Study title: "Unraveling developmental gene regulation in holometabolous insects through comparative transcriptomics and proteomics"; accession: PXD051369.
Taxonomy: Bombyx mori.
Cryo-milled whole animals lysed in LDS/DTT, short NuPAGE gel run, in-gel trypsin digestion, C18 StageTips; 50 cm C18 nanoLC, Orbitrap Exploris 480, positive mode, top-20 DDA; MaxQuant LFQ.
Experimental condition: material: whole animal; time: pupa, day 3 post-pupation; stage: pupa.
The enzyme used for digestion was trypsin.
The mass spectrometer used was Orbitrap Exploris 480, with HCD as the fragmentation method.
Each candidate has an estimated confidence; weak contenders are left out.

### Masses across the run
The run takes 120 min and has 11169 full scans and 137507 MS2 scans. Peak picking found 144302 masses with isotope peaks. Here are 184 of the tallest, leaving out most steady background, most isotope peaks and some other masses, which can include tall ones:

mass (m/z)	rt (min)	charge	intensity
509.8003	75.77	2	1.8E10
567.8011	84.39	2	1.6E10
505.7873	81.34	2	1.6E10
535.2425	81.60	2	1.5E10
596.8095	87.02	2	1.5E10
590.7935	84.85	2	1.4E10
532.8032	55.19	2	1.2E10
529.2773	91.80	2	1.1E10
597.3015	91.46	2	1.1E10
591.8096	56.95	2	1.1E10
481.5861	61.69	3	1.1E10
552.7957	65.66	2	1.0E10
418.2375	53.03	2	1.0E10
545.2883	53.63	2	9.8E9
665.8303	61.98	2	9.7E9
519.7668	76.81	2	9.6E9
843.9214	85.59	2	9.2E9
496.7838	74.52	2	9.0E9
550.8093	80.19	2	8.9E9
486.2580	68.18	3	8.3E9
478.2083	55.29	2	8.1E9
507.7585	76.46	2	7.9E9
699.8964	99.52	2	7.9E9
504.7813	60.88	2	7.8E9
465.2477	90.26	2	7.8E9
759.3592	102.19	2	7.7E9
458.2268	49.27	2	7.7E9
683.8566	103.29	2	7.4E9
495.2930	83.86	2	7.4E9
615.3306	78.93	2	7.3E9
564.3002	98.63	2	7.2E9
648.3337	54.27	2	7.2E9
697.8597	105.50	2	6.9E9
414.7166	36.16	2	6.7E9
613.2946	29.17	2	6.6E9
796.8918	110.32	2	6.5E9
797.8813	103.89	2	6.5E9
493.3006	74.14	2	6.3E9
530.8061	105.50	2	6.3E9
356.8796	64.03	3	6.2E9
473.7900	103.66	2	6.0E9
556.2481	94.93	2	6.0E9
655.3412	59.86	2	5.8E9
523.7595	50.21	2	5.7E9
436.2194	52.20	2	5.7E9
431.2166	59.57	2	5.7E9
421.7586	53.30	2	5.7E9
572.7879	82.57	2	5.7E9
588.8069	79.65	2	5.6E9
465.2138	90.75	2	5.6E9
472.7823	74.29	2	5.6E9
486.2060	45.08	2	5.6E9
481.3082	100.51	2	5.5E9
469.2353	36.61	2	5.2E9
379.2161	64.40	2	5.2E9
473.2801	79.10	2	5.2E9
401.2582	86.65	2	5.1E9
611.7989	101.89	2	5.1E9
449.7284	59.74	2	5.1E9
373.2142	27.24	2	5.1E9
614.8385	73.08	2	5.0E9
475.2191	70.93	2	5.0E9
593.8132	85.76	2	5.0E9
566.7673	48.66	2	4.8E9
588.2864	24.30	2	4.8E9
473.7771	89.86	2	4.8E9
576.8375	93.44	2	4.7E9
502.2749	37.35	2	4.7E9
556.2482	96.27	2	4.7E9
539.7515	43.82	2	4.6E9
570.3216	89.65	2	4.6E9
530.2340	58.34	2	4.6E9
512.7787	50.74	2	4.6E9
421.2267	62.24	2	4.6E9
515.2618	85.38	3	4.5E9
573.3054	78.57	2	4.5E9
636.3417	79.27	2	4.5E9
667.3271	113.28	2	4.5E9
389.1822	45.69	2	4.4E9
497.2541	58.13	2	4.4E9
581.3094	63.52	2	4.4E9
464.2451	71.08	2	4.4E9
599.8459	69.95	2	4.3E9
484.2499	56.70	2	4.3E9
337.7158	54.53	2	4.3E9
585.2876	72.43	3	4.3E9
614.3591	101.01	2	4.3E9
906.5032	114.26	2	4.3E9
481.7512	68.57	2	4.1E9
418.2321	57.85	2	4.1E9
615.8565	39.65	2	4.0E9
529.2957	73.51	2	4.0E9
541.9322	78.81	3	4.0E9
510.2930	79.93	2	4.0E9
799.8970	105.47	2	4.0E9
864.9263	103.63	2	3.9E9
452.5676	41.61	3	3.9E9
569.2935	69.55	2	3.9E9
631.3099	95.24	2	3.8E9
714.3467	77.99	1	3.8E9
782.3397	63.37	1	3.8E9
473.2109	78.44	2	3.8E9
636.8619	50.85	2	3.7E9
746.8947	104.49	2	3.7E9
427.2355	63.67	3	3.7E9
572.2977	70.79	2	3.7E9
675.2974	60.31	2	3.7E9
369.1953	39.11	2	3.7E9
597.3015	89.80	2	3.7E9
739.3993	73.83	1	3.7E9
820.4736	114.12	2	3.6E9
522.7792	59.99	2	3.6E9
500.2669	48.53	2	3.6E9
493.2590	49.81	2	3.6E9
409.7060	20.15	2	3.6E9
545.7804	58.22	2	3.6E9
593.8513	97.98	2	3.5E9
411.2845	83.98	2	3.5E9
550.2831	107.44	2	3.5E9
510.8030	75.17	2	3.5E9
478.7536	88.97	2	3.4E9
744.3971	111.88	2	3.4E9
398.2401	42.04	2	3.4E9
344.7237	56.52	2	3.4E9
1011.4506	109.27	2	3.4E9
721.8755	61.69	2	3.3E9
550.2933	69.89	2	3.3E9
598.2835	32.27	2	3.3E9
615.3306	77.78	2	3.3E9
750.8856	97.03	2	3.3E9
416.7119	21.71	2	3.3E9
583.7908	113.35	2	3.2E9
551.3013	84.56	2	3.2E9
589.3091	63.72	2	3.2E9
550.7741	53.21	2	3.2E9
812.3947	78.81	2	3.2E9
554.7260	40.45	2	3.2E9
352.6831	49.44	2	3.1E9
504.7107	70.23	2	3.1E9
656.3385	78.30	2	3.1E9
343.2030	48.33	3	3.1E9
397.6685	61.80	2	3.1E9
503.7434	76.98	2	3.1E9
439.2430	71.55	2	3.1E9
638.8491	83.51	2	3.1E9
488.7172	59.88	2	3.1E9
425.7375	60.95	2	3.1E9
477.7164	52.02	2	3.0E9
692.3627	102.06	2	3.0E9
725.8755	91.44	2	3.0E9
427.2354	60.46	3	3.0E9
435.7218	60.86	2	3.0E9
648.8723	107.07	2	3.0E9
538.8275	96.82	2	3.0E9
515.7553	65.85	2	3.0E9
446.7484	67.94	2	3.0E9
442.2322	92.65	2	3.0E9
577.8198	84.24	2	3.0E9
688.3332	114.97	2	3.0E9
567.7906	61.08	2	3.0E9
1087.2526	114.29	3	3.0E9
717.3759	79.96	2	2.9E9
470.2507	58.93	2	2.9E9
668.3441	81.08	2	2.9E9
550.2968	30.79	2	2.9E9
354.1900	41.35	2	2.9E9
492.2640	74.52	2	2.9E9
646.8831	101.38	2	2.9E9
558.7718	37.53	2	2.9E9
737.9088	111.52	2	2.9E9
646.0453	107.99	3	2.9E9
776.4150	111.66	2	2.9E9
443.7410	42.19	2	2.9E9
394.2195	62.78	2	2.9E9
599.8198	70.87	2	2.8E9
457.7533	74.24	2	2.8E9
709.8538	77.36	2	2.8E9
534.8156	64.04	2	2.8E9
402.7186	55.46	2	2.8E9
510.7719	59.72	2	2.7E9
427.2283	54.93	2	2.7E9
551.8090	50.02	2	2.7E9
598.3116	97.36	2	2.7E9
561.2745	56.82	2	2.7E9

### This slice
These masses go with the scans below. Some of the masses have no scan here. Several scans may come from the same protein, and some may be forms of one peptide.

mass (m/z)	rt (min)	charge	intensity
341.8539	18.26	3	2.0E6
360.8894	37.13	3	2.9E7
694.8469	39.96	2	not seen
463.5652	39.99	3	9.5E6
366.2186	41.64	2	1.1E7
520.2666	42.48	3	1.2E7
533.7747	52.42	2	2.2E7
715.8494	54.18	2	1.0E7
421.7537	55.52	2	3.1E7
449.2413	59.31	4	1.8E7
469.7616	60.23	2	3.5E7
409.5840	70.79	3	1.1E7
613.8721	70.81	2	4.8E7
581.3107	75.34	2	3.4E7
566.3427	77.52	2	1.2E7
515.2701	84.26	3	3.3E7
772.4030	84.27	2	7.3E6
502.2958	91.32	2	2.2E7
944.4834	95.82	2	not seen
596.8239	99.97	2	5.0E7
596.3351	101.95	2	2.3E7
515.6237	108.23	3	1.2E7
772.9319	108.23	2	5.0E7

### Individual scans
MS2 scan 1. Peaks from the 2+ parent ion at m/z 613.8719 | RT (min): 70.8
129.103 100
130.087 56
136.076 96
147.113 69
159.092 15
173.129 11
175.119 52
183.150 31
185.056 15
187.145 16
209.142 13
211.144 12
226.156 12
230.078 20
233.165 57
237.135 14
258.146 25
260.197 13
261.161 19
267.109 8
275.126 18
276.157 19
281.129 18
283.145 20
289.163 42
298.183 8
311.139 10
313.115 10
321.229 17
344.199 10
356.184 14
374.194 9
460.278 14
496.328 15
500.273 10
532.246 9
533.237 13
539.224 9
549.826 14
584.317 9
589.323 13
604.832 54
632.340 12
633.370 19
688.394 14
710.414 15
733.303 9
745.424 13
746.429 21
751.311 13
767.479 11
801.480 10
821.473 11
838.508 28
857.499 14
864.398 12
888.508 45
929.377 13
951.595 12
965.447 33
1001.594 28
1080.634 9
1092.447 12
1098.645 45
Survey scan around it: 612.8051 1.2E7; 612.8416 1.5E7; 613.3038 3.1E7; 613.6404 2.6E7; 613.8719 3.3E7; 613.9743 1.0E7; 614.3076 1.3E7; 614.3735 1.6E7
Fragment ions: [(147.11, "y1"), (276.16, "y2"), (460.28, "y4"), (589.32, "y5"), (688.39, "y6"), (801.48, "y7"), (888.51, "y8"), (1001.59, "y9"), (1098.65, "y10"), (549.83, "y10++"), (226.16, "b2"), (767.48, "b7"), (838.51, "b8"), (951.60, "b9"), (1080.63, "b10"), (129.10, "y1-H2O"), (130.09, "y1-NH3"), (258.15, "y2-H2O"), (321.23, "b3-H2O"), (821.47, "b8-NH3")]
Proposed sequence: KPLSLVEAIEK [firm]
From: Microtubule-actin cross-linking factor 1 (A0A8R2M5C6)

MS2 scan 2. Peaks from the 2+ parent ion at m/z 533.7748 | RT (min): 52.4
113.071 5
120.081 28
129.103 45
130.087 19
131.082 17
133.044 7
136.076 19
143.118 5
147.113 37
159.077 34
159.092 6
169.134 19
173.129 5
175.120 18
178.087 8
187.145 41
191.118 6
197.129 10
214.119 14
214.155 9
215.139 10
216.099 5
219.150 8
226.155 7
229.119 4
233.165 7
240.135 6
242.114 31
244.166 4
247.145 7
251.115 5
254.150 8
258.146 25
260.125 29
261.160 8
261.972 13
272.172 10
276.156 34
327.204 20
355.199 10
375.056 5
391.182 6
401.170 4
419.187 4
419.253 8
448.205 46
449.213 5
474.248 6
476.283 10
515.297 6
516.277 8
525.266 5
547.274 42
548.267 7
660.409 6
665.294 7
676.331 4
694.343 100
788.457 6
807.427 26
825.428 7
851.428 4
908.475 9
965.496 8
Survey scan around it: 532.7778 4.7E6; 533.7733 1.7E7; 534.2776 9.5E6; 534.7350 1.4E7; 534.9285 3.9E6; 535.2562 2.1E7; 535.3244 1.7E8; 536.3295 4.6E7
Fragment ions: [(147.11, "y1"), (276.16, "y2"), (391.18, "y3"), (448.21, "y4"), (547.27, "y5"), (694.34, "y6"), (807.43, "y7"), (908.48, "y8"), (965.50, "y9"), (159.08, "b2"), (260.13, "b3"), (129.10, "y1-H2O"), (130.09, "y1-NH3"), (258.15, "y2-H2O"), (676.33, "y6-H2O"), (474.25, "y9-H2O++"), (242.11, "b3-H2O"), (355.20, "b4-H2O"), (131.08, "a2"), (525.27, "p-NH3++"), (187.15, "TI-CO internal"), (197.13, "TI-H2O internal"), (215.14, "TI internal"), (219.15, "FV-CO internal"), (233.17, "IF-CO internal"), (247.15, "FV internal"), (261.16, "IF internal"), (401.17, "VGDE internal"), (120.08, "imm F")]
Proposed sequence: TGTIFVGDEK [firm]
From: Microtubule-actin cross-linking factor 1 (A0A8R2M5C6)

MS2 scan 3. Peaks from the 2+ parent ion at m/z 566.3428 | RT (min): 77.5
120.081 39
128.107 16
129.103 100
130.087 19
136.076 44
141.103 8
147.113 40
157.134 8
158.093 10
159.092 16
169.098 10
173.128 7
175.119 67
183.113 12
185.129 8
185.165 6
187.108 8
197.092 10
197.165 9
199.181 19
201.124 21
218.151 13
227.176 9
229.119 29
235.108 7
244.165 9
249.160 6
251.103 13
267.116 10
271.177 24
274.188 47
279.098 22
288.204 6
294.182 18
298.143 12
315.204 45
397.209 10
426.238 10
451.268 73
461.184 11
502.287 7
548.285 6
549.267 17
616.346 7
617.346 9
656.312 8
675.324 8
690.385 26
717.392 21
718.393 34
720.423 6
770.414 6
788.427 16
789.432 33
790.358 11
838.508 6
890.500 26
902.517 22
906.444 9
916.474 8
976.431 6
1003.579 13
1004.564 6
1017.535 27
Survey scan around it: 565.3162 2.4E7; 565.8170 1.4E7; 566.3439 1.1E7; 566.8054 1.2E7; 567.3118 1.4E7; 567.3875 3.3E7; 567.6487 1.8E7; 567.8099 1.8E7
Fragment ions: [(147.11, "y1"), (294.18, "y2"), (690.39, "y6"), (890.50, "y8"), (1003.58, "y9"), (838.51, "b8"), (129.10, "y1-H2O"), (130.09, "y1-NH3"), (120.08, "imm F")]
Proposed sequence: KLSLPEAVFK [firm]
From: Microtubule-actin cross-linking factor 1 (A0A8R2M5C6)

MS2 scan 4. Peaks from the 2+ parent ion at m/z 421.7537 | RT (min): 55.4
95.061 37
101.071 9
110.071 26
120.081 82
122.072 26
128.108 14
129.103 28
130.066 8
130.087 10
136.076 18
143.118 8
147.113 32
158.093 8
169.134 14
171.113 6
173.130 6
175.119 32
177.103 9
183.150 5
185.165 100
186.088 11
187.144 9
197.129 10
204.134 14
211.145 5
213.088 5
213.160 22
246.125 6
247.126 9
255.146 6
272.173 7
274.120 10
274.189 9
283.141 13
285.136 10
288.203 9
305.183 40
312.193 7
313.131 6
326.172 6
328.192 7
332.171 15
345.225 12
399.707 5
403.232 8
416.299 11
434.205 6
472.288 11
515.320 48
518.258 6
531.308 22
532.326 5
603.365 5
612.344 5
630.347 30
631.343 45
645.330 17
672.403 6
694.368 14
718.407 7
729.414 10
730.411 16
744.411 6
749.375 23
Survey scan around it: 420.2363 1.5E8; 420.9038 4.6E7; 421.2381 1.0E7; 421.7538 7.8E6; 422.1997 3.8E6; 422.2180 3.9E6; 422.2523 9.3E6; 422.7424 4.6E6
Fragment ions: [(147.11, "y1"), (204.13, "y2"), (305.18, "y3"), (515.32, "y5"), (630.35, "y6"), (729.41, "y7"), (213.16, "b2"), (129.10, "y1-H2O"), (130.09, "y1-NH3"), (185.17, "a2"), (312.19, "PIT internal"), (326.17, "DPI internal")]
Proposed sequence: LVDPITGK [firm]
From: Microtubule-actin cross-linking factor 1 (A0A8R2M5C6)

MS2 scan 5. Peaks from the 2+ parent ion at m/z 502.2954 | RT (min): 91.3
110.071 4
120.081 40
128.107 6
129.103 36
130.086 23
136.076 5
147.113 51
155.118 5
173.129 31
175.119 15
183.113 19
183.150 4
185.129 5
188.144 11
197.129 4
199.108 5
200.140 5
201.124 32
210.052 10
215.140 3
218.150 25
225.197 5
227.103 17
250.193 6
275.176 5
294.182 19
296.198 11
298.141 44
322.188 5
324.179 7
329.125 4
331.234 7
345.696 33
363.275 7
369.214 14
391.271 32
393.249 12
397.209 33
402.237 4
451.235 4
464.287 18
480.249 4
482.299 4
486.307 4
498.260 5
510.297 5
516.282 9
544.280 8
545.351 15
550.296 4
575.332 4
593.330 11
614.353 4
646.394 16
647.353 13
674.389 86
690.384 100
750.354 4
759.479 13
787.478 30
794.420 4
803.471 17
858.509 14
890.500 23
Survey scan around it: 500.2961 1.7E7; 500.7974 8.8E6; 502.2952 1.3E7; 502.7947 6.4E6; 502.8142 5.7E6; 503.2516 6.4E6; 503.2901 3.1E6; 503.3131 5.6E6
Against scan 3, this peptide measures about 128.09 Da lighter. The peaks in common include that scan's y1, y2, y6 and y8.
Fragment ions: [(147.11, "y1"), (294.18, "y2"), (393.25, "y3"), (464.29, "y4"), (593.33, "y5"), (690.38, "y6"), (345.70, "y6++"), (803.47, "y7"), (402.24, "y7++"), (890.50, "y8"), (201.12, "b2"), (129.10, "y1-H2O"), (130.09, "y1-NH3"), (183.11, "b2-H2O"), (296.20, "b3-H2O"), (173.13, "a2"), (199.11, "PE-CO internal"), (227.10, "PE internal"), (298.14, "PEA internal"), (397.21, "PEAV internal"), (544.28, "PEAVF internal"), (120.08, "imm F")]
Proposed sequence: LSLPEAVFK [firm]
From: Microtubule-actin cross-linking factor 1 (A0A8R2M5C6)

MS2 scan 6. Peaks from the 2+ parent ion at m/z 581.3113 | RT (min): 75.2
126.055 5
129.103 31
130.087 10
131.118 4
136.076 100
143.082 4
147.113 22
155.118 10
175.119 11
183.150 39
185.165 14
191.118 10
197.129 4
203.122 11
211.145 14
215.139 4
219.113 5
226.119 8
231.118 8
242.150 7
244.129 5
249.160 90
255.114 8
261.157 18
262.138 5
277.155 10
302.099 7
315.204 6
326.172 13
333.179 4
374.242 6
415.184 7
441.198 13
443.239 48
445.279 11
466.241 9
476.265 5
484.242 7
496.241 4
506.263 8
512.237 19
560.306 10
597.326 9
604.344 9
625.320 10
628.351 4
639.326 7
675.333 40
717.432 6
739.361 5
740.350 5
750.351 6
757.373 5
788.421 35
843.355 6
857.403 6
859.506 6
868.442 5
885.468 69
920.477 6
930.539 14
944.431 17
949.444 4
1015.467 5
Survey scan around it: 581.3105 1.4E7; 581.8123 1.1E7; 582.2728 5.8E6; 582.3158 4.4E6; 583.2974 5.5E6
Fragment ions: [(147.11, "y1"), (261.16, "y2"), (374.24, "y3"), (445.28, "y4"), (560.31, "y5"), (675.33, "y6"), (788.42, "y7"), (885.47, "y8"), (443.24, "y8++"), (277.16, "b2"), (129.10, "y1-H2O"), (130.09, "y1-NH3"), (244.13, "y2-NH3"), (868.44, "y8-NH3"), (249.16, "a2"), (183.15, "IP-CO internal"), (211.15, "IP internal"), (302.10, "DDA internal"), (326.17, "PLD internal"), (415.18, "LDDA internal"), (441.20, "PLDD internal"), (512.24, "PLDDA internal"), (625.32, "PLDDAL internal"), (136.08, "imm Y")]
Proposed sequence: YIPLDDALNK [firm]
From: Microtubule-actin cross-linking factor 1 (A0A8R2M5C6)
Probably mixed in: FASSMYGPFR (2+, m/z 581.77): y1 175.12, b2 219.11, y4 476.27, y5 639.33, y7 857.40, y8 944.43, y9 1015.47

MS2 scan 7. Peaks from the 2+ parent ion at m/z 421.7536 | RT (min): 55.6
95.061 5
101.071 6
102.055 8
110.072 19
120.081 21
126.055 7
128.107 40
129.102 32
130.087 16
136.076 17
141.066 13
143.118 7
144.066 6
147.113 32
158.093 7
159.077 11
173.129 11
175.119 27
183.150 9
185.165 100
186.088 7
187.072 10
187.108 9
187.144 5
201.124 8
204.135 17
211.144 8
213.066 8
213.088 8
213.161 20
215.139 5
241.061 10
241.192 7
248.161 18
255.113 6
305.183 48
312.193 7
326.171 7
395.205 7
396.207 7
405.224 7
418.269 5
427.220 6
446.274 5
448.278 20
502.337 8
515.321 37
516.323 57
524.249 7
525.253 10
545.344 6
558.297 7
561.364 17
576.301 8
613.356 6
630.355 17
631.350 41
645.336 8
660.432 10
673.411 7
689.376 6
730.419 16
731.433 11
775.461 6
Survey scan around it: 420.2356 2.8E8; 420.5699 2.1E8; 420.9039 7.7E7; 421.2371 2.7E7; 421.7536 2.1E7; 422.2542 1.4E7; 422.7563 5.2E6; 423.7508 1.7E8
The same precursor as scan 4 and at about the same time. The peaks in common include scan 4's b2, y1, y2, y3 and y5.
Fragment ions: [(147.11, "y1"), (204.14, "y2"), (305.18, "y3"), (418.27, "y4"), (515.32, "y5"), (213.16, "b2"), (129.10, "y1-H2O"), (130.09, "y1-NH3"), (187.11, "y2-NH3"), (201.12, "y4-NH3++"), (185.17, "a2"), (312.19, "PIT internal"), (326.17, "DPI internal"), (427.22, "DPIT internal")]
Proposed sequence: LVDPITGK [firm]
From: Microtubule-actin cross-linking factor 1 (A0A8R2M5C6)

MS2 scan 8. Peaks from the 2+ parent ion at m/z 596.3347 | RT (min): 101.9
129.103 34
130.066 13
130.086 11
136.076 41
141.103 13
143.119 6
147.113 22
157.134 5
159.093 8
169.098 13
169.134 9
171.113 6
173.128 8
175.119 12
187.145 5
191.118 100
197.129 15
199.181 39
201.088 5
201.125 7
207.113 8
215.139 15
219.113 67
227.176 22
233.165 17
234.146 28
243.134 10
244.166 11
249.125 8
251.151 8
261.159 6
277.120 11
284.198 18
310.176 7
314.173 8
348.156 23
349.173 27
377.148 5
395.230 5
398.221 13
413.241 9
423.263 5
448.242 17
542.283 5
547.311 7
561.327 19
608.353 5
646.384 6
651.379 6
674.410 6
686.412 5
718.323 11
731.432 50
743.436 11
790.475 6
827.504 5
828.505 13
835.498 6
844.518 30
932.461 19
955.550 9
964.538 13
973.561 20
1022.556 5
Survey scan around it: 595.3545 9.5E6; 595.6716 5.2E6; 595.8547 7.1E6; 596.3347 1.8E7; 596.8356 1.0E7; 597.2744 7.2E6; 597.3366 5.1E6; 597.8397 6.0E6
Fragment ions: [(147.11, "y1"), (234.15, "y2"), (349.17, "y3"), (448.24, "y4"), (561.33, "y5"), (674.41, "y6"), (731.43, "y7"), (844.52, "y8"), (973.56, "y9"), (219.11, "b2"), (348.16, "b3"), (129.10, "y1-H2O"), (130.09, "y1-NH3"), (955.55, "y9-H2O"), (191.12, "a2"), (143.12, "IG-CO internal"), (171.11, "IG internal"), (199.18, "LL-CO internal"), (215.14, "EI-CO internal"), (227.18, "LL internal"), (243.13, "EI internal"), (249.13, "FE-CO internal"), (277.12, "FE internal"), (284.20, "IGL internal"), (413.24, "EIGL internal")]
Proposed sequence: AFEIGLLVDSK [firm]
From: Microtubule-actin cross-linking factor 1 (A0A8R2M5C6)
Probably mixed in: IHFPLVTYAPVISAEK (3+, m/z 595.67): b2 251.15, b3 398.22, y5 547.31, b5 608.35, y6 646.38, y7 743.44

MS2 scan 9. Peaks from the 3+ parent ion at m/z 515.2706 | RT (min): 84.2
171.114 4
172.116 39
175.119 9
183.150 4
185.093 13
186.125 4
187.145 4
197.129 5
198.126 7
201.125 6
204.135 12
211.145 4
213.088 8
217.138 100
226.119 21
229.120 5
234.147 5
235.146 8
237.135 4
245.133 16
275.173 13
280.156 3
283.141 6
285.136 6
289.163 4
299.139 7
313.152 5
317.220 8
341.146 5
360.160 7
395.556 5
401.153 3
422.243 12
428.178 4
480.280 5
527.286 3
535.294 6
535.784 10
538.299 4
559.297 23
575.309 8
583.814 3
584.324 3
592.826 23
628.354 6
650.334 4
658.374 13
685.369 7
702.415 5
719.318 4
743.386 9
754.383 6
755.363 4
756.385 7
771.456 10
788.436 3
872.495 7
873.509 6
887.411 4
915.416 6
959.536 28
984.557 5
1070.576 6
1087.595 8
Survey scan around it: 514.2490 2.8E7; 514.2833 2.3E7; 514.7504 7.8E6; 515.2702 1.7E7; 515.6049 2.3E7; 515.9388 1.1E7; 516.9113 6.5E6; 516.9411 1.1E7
Fragment ions: [(204.14, "y2"), (275.17, "y3"), (422.24, "y4"), (559.30, "y5"), (280.16, "y5++"), (658.37, "y6"), (771.46, "y7"), (872.50, "y8"), (959.54, "y9"), (1087.60, "y10"), (592.83, "y11++"), (395.56, "y11+++"), (650.33, "y12++"), (245.13, "b2"), (360.16, "b3"), (186.13, "y2-H2O"), (1070.58, "y10-NH3"), (535.29, "y10-H2O++"), (535.78, "y10-NH3++"), (583.81, "y11-H2O++"), (217.14, "a2"), (185.09, "DP-CO internal"), (198.13, "PQ-CO internal"), (201.13, "ID-CO internal"), (213.09, "DP internal"), (226.12, "PQ internal"), (229.12, "ID internal"), (237.14, "VH internal"), (285.14, "HF internal"), (313.15, "PQS internal"), (341.15, "DPQ internal"), (428.18, "DPQS internal"), (527.29, "PQSTL internal")]
Proposed sequence: MIDPQSTLVHFAGK [firm]
From: Microtubule-actin cross-linking factor 1 (A0A8R2M5C6)

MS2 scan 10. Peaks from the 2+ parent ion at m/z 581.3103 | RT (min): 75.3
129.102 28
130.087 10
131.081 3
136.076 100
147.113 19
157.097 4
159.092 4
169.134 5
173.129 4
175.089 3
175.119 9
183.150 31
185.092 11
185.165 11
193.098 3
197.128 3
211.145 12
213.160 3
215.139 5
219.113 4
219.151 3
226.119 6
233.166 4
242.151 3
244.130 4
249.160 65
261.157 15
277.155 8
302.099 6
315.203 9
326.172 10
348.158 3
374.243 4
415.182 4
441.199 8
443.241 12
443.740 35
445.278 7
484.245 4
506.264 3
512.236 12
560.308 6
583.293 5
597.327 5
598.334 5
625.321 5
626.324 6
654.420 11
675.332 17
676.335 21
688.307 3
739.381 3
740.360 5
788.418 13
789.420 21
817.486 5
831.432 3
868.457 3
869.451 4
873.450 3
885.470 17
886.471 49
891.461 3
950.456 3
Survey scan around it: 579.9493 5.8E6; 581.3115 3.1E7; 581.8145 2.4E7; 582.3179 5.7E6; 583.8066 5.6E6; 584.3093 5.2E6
The same precursor as scan 6 and at about the same time. Recurring here: that scan's y2, y3, y4, y5, y6, y7, y8 and y8++.
Fragment ions: [(147.11, "y1"), (261.16, "y2"), (374.24, "y3"), (445.28, "y4"), (560.31, "y5"), (675.33, "y6"), (788.42, "y7"), (885.47, "y8"), (443.24, "y8++"), (277.16, "b2"), (129.10, "y1-H2O"), (130.09, "y1-NH3"), (244.13, "y2-NH3"), (249.16, "a2"), (183.15, "IP-CO internal"), (211.15, "IP internal"), (302.10, "DDA internal"), (326.17, "PLD internal"), (415.18, "LDDA internal"), (441.20, "PLDD internal"), (512.24, "PLDDA internal"), (625.32, "PLDDAL internal"), (136.08, "imm Y")]
Proposed sequence: YIPLDDALNK [firm]
From: Microtubule-actin cross-linking factor 1 (A0A8R2M5C6)

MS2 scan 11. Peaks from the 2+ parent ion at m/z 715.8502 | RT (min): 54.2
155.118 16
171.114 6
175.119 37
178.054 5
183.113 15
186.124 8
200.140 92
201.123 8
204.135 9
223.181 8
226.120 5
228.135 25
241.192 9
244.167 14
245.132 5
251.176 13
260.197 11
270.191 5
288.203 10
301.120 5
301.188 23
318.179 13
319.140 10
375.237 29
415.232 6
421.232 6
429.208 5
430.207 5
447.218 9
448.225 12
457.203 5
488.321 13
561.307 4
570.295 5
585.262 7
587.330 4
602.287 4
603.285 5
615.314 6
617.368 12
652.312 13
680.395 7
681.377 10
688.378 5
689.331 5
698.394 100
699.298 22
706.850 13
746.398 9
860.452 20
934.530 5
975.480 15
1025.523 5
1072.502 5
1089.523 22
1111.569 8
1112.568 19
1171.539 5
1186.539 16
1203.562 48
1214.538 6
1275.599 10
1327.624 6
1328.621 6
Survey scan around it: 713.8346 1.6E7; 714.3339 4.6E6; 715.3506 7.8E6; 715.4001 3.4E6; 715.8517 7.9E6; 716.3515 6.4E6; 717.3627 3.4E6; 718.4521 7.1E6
Fragment ions: [(175.12, "y1"), (288.20, "y2"), (375.24, "y3"), (488.32, "y4"), (617.37, "y5"), (746.40, "y6"), (860.45, "y7"), (975.48, "y8"), (1089.52, "y9"), (1203.56, "y10"), (602.29, "y10++"), (228.14, "b2"), (270.19, "y2-H2O"), (1072.50, "y9-NH3"), (1186.54, "y10-NH3"), (200.14, "a2"), (706.85, "p-H2O++"), (183.11, "IS-H2O internal"), (201.12, "IS internal"), (457.20, "INND internal")]
Proposed sequence: NINNDNEEISLR [firm]
From: Microtubule-actin cross-linking factor 1 (A0A8R2M5C6)

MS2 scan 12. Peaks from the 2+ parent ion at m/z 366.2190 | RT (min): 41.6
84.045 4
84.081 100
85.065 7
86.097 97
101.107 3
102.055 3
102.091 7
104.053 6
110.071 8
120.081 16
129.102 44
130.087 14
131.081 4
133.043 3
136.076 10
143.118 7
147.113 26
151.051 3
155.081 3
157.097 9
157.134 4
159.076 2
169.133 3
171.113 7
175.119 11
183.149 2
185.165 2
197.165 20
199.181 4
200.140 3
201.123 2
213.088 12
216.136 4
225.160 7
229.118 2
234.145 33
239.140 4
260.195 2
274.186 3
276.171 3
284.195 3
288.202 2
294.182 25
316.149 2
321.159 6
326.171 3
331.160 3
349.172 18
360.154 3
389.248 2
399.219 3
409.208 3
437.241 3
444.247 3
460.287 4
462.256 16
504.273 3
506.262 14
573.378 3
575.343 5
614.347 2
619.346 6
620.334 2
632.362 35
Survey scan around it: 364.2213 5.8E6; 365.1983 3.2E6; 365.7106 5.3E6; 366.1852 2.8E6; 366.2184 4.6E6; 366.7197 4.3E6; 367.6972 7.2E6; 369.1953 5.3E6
Fragment ions: [(147.11, "y1"), (234.15, "y2"), (349.17, "y3"), (462.26, "y4"), (575.34, "y5"), (632.36, "y6"), (157.10, "b2"), (130.09, "y1-NH3"), (216.14, "y2-H2O"), (331.16, "y3-H2O"), (444.25, "y4-H2O"), (614.35, "y6-H2O"), (129.10, "a2"), (143.12, "GI-CO internal"), (171.11, "GI internal"), (201.12, "ID-CO internal"), (229.12, "ID internal"), (284.20, "GII internal"), (316.15, "IDS internal"), (84.08, "imm K-NH3"), (86.10, "imm L/I"), (101.11, "imm K")]
Proposed sequence: VGIIDSK [firm]
From: Microtubule-actin cross-linking factor 1 (A0A8R2M5C6)

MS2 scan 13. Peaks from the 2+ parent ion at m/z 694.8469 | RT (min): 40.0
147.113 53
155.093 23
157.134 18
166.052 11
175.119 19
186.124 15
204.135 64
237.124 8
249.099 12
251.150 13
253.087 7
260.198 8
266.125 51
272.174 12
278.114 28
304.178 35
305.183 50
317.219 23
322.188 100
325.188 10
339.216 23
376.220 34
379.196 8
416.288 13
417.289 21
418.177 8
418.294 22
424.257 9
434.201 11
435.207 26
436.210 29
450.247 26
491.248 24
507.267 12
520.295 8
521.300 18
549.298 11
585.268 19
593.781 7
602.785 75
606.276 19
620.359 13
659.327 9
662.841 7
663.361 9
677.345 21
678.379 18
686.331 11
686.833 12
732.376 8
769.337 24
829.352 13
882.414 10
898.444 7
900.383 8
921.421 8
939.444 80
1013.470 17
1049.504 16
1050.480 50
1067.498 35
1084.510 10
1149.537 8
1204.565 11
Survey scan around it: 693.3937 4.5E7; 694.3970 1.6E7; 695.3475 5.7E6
Fragment ions: [(147.11, "y1"), (204.14, "y2"), (305.18, "y3"), (376.22, "y4"), (491.25, "y5"), (606.28, "y6"), (769.34, "y7"), (939.44, "y9"), (1067.50, "y10"), (1204.57, "y11"), (602.79, "y11++"), (659.33, "y12++"), (322.19, "b3"), (450.25, "b4"), (507.27, "b5"), (620.36, "b6"), (898.44, "b8"), (1013.47, "b9"), (1084.51, "b10"), (186.12, "y2-H2O"), (1050.48, "y10-NH3"), (593.78, "y11-H2O++"), (304.18, "b3-H2O"), (157.13, "a2"), (686.33, "p-NH3++"), (251.15, "LH internal"), (266.13, "HQ internal"), (686.83, "p-NH3++ M+1")]
Proposed sequence: ALHQGLYDDATGK [firm]
From: Microtubule-actin cross-linking factor 1 (A0A8R2M5C6)

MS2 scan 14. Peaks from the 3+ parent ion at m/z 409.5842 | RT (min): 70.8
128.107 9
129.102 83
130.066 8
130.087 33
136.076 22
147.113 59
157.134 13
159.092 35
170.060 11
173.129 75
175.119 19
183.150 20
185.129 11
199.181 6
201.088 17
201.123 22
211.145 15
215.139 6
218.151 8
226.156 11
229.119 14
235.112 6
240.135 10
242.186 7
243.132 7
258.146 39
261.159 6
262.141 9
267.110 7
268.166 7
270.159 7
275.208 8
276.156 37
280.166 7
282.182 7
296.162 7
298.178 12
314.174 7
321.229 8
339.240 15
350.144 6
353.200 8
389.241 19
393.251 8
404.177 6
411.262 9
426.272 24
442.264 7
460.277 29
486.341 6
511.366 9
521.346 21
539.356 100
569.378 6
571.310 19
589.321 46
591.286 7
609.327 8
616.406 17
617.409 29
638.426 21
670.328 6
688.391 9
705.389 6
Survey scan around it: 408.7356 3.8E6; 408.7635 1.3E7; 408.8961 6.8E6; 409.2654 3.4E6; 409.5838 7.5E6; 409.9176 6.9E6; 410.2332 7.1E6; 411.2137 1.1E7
The same neutral mass as scan 1, in a different charge state and at about the same time. Shared peaks include scan 1's b2, y1, y2, y4, y5 and y6.
Fragment ions: [(147.11, "y1"), (276.16, "y2"), (389.24, "y3"), (460.28, "y4"), (589.32, "y5"), (688.39, "y6"), (226.16, "b2"), (339.24, "b3"), (426.27, "b4"), (539.36, "b5"), (638.43, "b6"), (129.10, "y1-H2O"), (130.09, "y1-NH3"), (258.15, "y2-H2O"), (442.26, "y4-H2O"), (571.31, "y5-H2O"), (321.23, "b3-H2O"), (521.35, "b5-H2O"), (511.37, "a5"), (157.13, "AI-CO internal"), (173.13, "LS-CO internal"), (183.15, "PL-CO internal"), (185.13, "AI internal"), (201.09, "EA internal"), (201.12, "LS internal"), (211.15, "PL internal"), (215.14, "IE-CO internal"), (229.12, "VE internal"), (243.13, "IE internal"), (280.17, "PLS-H2O internal"), (296.16, "EAI-H2O internal"), (298.18, "PLS internal"), (314.17, "EAI internal"), (411.26, "PLSL internal")]
Proposed sequence: KPLSLVEAIEK [firm]
From: Microtubule-actin cross-linking factor 1 (A0A8R2M5C6)

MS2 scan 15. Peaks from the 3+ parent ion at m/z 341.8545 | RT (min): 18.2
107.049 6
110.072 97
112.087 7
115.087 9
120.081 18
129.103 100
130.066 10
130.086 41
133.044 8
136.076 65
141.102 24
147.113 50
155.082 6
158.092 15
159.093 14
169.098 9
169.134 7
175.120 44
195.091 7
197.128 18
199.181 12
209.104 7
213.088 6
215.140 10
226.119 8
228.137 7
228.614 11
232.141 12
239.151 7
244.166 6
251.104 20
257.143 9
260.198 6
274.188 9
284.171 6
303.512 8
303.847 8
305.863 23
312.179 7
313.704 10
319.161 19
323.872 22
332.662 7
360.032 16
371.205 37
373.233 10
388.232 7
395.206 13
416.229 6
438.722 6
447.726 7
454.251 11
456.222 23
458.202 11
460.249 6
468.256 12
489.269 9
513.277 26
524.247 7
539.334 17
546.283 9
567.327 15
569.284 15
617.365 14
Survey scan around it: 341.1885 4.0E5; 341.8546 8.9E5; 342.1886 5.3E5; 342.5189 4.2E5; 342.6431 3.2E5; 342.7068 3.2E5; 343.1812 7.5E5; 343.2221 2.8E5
Fragment ions: [(147.11, "y1"), (319.16, "y3"), (456.22, "y4"), (228.61, "y4++"), (371.21, "b3"), (468.26, "b4"), (567.33, "b5"), (438.72, "b8++"), (129.10, "y1-H2O"), (130.09, "y1-NH3"), (239.15, "b2-NH3"), (226.12, "b4-NH3++"), (539.33, "a5"), (110.07, "imm H"), (112.09, "imm R-NH3")]
Proposed sequence: VRDPVHGDK via the M+1 peak [fair]
From: Microtubule-actin cross-linking factor 1 (A0A8R2M5C6), if the peptide is right

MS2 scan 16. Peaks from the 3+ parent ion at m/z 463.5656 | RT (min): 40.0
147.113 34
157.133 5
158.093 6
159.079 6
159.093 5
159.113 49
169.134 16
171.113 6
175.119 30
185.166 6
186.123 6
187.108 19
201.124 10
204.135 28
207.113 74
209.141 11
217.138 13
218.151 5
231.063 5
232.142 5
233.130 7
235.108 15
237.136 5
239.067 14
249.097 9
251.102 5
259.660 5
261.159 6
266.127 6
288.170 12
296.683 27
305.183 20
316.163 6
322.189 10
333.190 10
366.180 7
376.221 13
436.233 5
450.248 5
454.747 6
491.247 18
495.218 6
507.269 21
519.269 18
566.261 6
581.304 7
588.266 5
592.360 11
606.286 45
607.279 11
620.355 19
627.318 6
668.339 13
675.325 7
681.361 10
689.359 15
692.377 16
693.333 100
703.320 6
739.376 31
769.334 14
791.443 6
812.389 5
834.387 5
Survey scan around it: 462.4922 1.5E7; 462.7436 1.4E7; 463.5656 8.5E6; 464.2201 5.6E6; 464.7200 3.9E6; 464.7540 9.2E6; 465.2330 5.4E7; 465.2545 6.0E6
Same neutral mass as scan 13, at another charge and at about the same time. Shared peaks include scan 13's b5, b6, y1, y2, y3, y4, y5 and y7.
Fragment ions: [(147.11, "y1"), (204.14, "y2"), (305.18, "y3"), (376.22, "y4"), (491.25, "y5"), (769.33, "y7"), (322.19, "b3"), (450.25, "b4"), (507.27, "b5"), (620.36, "b6"), (186.12, "y2-H2O"), (187.11, "y2-NH3"), (588.27, "y6-H2O"), (157.13, "a2"), (592.36, "a6"), (436.23, "LHQG internal")]
Proposed sequence: ALHQGLYDDATGK [firm]
From: Microtubule-actin cross-linking factor 1 (A0A8R2M5C6)

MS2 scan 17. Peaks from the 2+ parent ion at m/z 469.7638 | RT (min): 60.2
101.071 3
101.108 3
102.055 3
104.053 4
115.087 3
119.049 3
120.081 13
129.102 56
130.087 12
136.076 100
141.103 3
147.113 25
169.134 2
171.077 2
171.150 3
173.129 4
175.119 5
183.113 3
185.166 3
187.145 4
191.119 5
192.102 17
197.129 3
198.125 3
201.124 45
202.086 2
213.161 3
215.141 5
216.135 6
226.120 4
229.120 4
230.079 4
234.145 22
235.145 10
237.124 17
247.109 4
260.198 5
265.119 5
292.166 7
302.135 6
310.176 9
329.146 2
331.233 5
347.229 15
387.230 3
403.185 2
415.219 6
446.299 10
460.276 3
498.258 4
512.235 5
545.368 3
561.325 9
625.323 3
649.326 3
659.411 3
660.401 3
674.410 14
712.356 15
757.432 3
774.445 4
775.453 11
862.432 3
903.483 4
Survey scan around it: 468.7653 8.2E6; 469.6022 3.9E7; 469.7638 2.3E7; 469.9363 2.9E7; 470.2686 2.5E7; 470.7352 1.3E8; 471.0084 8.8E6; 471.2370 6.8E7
Fragment ions: [(147.11, "y1"), (260.20, "y2"), (331.23, "y3"), (460.28, "y4"), (561.33, "y5"), (674.41, "y6"), (775.45, "y7"), (265.12, "b2"), (129.10, "y1-H2O"), (130.09, "y1-NH3"), (247.11, "b2-H2O"), (237.12, "a2"), (302.14, "TEA internal"), (415.22, "LTEA internal"), (101.11, "imm K"), (102.06, "imm E"), (136.08, "imm Y")]
Proposed sequence: YTLTEAIK [firm]
From: Microtubule-actin cross-linking factor 1 (A0A8R2M5C6)

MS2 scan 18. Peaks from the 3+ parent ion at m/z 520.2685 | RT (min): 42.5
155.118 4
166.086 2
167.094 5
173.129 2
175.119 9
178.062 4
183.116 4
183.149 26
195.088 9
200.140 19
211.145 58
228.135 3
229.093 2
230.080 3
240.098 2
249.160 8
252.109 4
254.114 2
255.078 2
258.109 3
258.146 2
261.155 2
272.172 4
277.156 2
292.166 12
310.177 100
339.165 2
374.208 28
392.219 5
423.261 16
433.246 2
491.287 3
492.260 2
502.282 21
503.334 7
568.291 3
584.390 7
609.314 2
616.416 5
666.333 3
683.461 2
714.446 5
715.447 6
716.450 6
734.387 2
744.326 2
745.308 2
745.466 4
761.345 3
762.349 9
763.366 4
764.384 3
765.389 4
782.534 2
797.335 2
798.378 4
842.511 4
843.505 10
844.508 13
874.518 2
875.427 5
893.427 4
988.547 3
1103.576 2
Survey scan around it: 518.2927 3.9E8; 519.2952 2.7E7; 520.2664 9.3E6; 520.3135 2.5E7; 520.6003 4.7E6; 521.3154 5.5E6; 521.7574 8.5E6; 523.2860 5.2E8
Compared with scan 11, this peptide measures about 128.10 Da heavier. Shared peaks include that scan's b2. Moved by the same mass: that scan's y3 to 503.33 (y4 here), y4 to 616.42 (y5 here), y5 to 745.47 (y6 here), y7 to 988.55 (y8 here), y8 to 1103.58 (y9 here).
Fragment ions: [(503.33, "y4"), (616.42, "y5"), (745.47, "y6"), (988.55, "y8"), (1103.58, "y9"), (609.31, "y10++"), (666.33, "y11++"), (228.14, "b2"), (200.14, "a2")]
Proposed sequence: NINNDNEEISLRK [good]
From: Microtubule-actin cross-linking factor 1 (A0A8R2M5C6)

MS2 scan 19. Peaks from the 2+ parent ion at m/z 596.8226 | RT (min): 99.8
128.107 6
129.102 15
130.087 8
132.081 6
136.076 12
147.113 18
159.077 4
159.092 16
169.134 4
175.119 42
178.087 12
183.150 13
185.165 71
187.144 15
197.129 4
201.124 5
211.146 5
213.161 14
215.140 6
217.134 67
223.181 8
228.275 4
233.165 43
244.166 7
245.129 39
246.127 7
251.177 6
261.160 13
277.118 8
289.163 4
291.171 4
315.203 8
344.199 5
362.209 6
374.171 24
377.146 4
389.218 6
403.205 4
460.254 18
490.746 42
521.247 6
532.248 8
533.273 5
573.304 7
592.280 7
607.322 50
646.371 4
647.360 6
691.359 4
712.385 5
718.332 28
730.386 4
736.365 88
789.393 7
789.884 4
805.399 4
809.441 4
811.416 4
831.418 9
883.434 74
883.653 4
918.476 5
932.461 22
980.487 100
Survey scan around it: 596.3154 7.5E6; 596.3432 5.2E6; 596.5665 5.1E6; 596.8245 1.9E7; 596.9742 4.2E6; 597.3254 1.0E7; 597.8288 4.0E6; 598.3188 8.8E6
Fragment ions: [(175.12, "y1"), (389.22, "y3"), (460.25, "y4"), (607.32, "y5"), (736.37, "y6"), (883.43, "y7"), (980.49, "y8"), (490.75, "y8++"), (213.16, "b2"), (185.17, "a2"), (183.15, "IP-CO internal"), (211.15, "IP internal"), (217.13, "PF-CO internal"), (245.13, "PF internal"), (277.12, "FE internal"), (374.17, "PFE internal"), (592.28, "PFEFA internal")]
Proposed sequence: VIPFEFAVDR [firm]
From: Microtubule-actin cross-linking factor 1 (A0A8R2M5C6)

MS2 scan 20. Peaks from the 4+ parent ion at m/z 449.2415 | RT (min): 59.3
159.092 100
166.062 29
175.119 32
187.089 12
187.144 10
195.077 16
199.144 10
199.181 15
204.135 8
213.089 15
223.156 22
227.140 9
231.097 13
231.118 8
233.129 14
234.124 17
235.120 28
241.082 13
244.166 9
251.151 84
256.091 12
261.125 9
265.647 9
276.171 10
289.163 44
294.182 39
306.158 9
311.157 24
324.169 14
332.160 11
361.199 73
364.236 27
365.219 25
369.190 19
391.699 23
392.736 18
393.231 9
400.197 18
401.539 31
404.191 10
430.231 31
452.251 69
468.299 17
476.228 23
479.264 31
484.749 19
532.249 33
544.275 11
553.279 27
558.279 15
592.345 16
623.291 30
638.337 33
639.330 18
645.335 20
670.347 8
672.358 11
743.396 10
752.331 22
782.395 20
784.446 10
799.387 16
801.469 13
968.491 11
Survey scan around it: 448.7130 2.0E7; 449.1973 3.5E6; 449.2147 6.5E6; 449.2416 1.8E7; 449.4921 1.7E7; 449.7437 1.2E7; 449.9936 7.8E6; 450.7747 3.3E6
Fragment ions: [(175.12, "y1"), (289.16, "y2"), (404.19, "y3"), (532.25, "y4"), (645.34, "y5"), (782.40, "y6"), (391.70, "y6++"), (968.49, "y8"), (484.75, "y8++"), (553.28, "y9++"), (369.19, "y9+++"), (401.54, "y10+++"), (251.15, "b2"), (364.24, "b3"), (592.35, "b5"), (544.28, "y9-H2O++"), (223.16, "a2"), (306.16, "HSV-H2O internal"), (324.17, "HSV internal"), (479.26, "HLID internal"), (558.28, "PHSVH internal")]
Proposed sequence: LHLIDPHSVHIQDNR [firm]
From: Microtubule-actin cross-linking factor 1 (A0A8R2M5C6)

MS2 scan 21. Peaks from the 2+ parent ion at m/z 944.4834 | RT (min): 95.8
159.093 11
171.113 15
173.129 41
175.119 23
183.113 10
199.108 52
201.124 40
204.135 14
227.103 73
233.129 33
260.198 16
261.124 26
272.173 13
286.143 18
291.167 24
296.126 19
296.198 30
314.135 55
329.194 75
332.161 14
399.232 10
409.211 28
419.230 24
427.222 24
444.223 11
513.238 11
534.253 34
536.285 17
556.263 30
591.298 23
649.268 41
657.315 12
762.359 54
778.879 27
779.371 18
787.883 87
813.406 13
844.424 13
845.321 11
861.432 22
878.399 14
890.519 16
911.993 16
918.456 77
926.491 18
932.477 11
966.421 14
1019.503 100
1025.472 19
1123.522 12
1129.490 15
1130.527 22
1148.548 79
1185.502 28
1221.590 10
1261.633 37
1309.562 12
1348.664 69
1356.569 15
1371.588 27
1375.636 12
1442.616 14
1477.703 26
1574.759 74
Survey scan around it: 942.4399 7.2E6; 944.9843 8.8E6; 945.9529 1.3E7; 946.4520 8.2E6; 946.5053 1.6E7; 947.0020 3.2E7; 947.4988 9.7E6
Fragment ions: [(204.14, "y2"), (291.17, "y3"), (419.23, "y4"), (534.25, "y5"), (762.36, "y7"), (861.43, "y8"), (918.46, "y9"), (1019.50, "y10"), (1148.55, "y11"), (1261.63, "y12"), (1348.66, "y13"), (1477.70, "y14"), (1574.76, "y15"), (787.88, "y15++"), (844.42, "y16++"), (201.12, "b2"), (1130.53, "y11-H2O"), (778.88, "y15-H2O++"), (779.37, "y15-NH3++"), (183.11, "b2-H2O"), (296.20, "b3-H2O"), (173.13, "a2"), (199.11, "PE-CO internal"), (227.10, "PE internal"), (296.13, "PES-H2O internal"), (314.14, "PES internal"), (427.22, "SLPE internal"), (556.26, "PESLE internal"), (657.32, "PESLET internal")]
Proposed sequence: LSLPESLETGVIDDQSGK [firm]
From: Microtubule-actin cross-linking factor 1 (A0A8R2M5C6)

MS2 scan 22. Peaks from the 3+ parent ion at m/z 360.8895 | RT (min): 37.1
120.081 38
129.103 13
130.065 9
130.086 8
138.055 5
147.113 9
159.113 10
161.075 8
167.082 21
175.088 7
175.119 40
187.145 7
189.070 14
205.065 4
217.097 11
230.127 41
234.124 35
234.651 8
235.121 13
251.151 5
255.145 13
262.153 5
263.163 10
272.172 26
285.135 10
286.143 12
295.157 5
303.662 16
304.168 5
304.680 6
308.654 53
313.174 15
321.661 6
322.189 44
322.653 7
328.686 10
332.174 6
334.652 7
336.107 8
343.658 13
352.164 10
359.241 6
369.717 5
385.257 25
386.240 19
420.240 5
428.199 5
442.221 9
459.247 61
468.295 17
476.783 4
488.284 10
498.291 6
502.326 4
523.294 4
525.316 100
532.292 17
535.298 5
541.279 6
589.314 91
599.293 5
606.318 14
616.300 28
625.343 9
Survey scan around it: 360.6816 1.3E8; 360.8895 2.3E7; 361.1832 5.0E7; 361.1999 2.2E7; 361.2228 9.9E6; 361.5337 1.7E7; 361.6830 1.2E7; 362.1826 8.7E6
Fragment ions: [(175.12, "y1"), (359.24, "y3"), (488.28, "y4"), (625.34, "y5"), (313.17, "y5++"), (369.72, "y6++"), (420.24, "y7++"), (476.78, "y8++"), (304.17, "y5-H2O++")]
Proposed sequence: KITLHEAIR [good]
From: Microtubule-actin cross-linking factor 1 (A0A8R2M5C6)

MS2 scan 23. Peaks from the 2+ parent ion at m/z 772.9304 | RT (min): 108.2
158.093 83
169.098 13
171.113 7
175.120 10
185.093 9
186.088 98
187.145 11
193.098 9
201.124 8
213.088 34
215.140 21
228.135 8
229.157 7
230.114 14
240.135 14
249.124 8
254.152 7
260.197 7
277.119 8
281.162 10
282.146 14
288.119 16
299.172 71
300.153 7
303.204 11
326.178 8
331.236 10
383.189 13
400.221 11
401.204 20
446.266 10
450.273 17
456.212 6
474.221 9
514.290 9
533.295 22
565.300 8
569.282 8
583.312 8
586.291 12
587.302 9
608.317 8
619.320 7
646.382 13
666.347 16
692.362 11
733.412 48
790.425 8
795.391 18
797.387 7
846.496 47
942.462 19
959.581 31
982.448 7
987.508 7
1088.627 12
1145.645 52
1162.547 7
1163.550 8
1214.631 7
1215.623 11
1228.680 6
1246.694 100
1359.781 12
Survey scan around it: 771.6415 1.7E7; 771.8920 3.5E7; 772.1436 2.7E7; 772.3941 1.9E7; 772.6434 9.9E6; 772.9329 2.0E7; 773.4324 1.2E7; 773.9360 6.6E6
Fragment ions: [(260.20, "y2"), (331.24, "y3"), (446.27, "y4"), (533.30, "y5"), (646.38, "y6"), (733.41, "y7"), (846.50, "y8"), (959.58, "y9"), (1088.63, "y10"), (1145.65, "y11"), (1246.69, "y12"), (1359.78, "y13"), (186.09, "b2"), (299.17, "b3"), (400.22, "b4"), (586.29, "b6"), (1214.63, "b12"), (1228.68, "y12-H2O"), (281.16, "b3-H2O"), (282.15, "b3-NH3"), (158.09, "a2"), (187.15, "IT-CO internal"), (201.12, "IS internal"), (215.14, "IT internal"), (288.12, "TGE internal"), (401.20, "ITGE internal")]
Proposed sequence: NAITGEIISLSDAIK [firm]
From: Microtubule-actin cross-linking factor 1 (A0A8R2M5C6)
Probably mixed in: KINLFGESSHTPALTPDLGYFETDFGVK (4+, m/z 771.64): y3 303.20, y4 450.27, y5 565.30, y6 666.35, y7 795.39, y8 942.46, y10 1162.55

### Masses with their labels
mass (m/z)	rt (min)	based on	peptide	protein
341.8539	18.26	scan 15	VRDPVHGDK via the M+1 peak (uncertain)	Microtubule-actin cross-linking factor 1 (A0A8R2M5C6), if the peptide is right
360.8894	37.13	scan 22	KITLHEAIR	Microtubule-actin cross-linking factor 1 (A0A8R2M5C6)
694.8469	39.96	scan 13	ALHQGLYDDATGK	Microtubule-actin cross-linking factor 1 (A0A8R2M5C6)
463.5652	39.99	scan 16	ALHQGLYDDATGK	Microtubule-actin cross-linking factor 1 (A0A8R2M5C6)
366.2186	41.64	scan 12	VGIIDSK	Microtubule-actin cross-linking factor 1 (A0A8R2M5C6)
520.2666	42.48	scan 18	NINNDNEEISLRK	Microtubule-actin cross-linking factor 1 (A0A8R2M5C6)
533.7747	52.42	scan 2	TGTIFVGDEK	Microtubule-actin cross-linking factor 1 (A0A8R2M5C6)
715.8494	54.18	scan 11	NINNDNEEISLR	Microtubule-actin cross-linking factor 1 (A0A8R2M5C6)
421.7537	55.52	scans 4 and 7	LVDPITGK	Microtubule-actin cross-linking factor 1 (A0A8R2M5C6)
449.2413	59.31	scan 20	LHLIDPHSVHIQDNR	Microtubule-actin cross-linking factor 1 (A0A8R2M5C6)
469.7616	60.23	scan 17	YTLTEAIK	Microtubule-actin cross-linking factor 1 (A0A8R2M5C6)
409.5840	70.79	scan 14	KPLSLVEAIEK	Microtubule-actin cross-linking factor 1 (A0A8R2M5C6)
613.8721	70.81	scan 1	KPLSLVEAIEK	Microtubule-actin cross-linking factor 1 (A0A8R2M5C6)
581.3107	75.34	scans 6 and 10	YIPLDDALNK	Microtubule-actin cross-linking factor 1 (A0A8R2M5C6)
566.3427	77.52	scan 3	KLSLPEAVFK	Microtubule-actin cross-linking factor 1 (A0A8R2M5C6)
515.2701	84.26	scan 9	MIDPQSTLVHFAGK	Microtubule-actin cross-linking factor 1 (A0A8R2M5C6)
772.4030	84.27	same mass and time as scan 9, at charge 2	MIDPQSTLVHFAGK	Microtubule-actin cross-linking factor 1 (A0A8R2M5C6)
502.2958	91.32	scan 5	LSLPEAVFK	Microtubule-actin cross-linking factor 1 (A0A8R2M5C6)
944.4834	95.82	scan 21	LSLPESLETGVIDDQSGK	Microtubule-actin cross-linking factor 1 (A0A8R2M5C6)
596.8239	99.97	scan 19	VIPFEFAVDR	Microtubule-actin cross-linking factor 1 (A0A8R2M5C6)
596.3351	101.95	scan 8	AFEIGLLVDSK	Microtubule-actin cross-linking factor 1 (A0A8R2M5C6)
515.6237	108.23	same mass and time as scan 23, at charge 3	NAITGEIISLSDAIK	Microtubule-actin cross-linking factor 1 (A0A8R2M5C6)
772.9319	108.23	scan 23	NAITGEIISLSDAIK	Microtubule-actin cross-linking factor 1 (A0A8R2M5C6)

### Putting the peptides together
- Scans 1, 2, 3, 4, 5, 6, 7, 8, 9, 10, 11, 12, 13, 14, 16, 17, 18, 19, 20, 21, 22 and 23: 18 peptides of Microtubule-actin cross-linking factor 1 (A0A8R2M5C6). These scans cover residues 4450-4457, 4466-4475, 4625-4646, 4676-4685, 4714-4737, 4744-4753, 4770-4780, 4799-4821, 4828-4845, 4848-4871, 4879-4891 and 4900-4908 of its 9504 residues. Scan 15 may belong here too.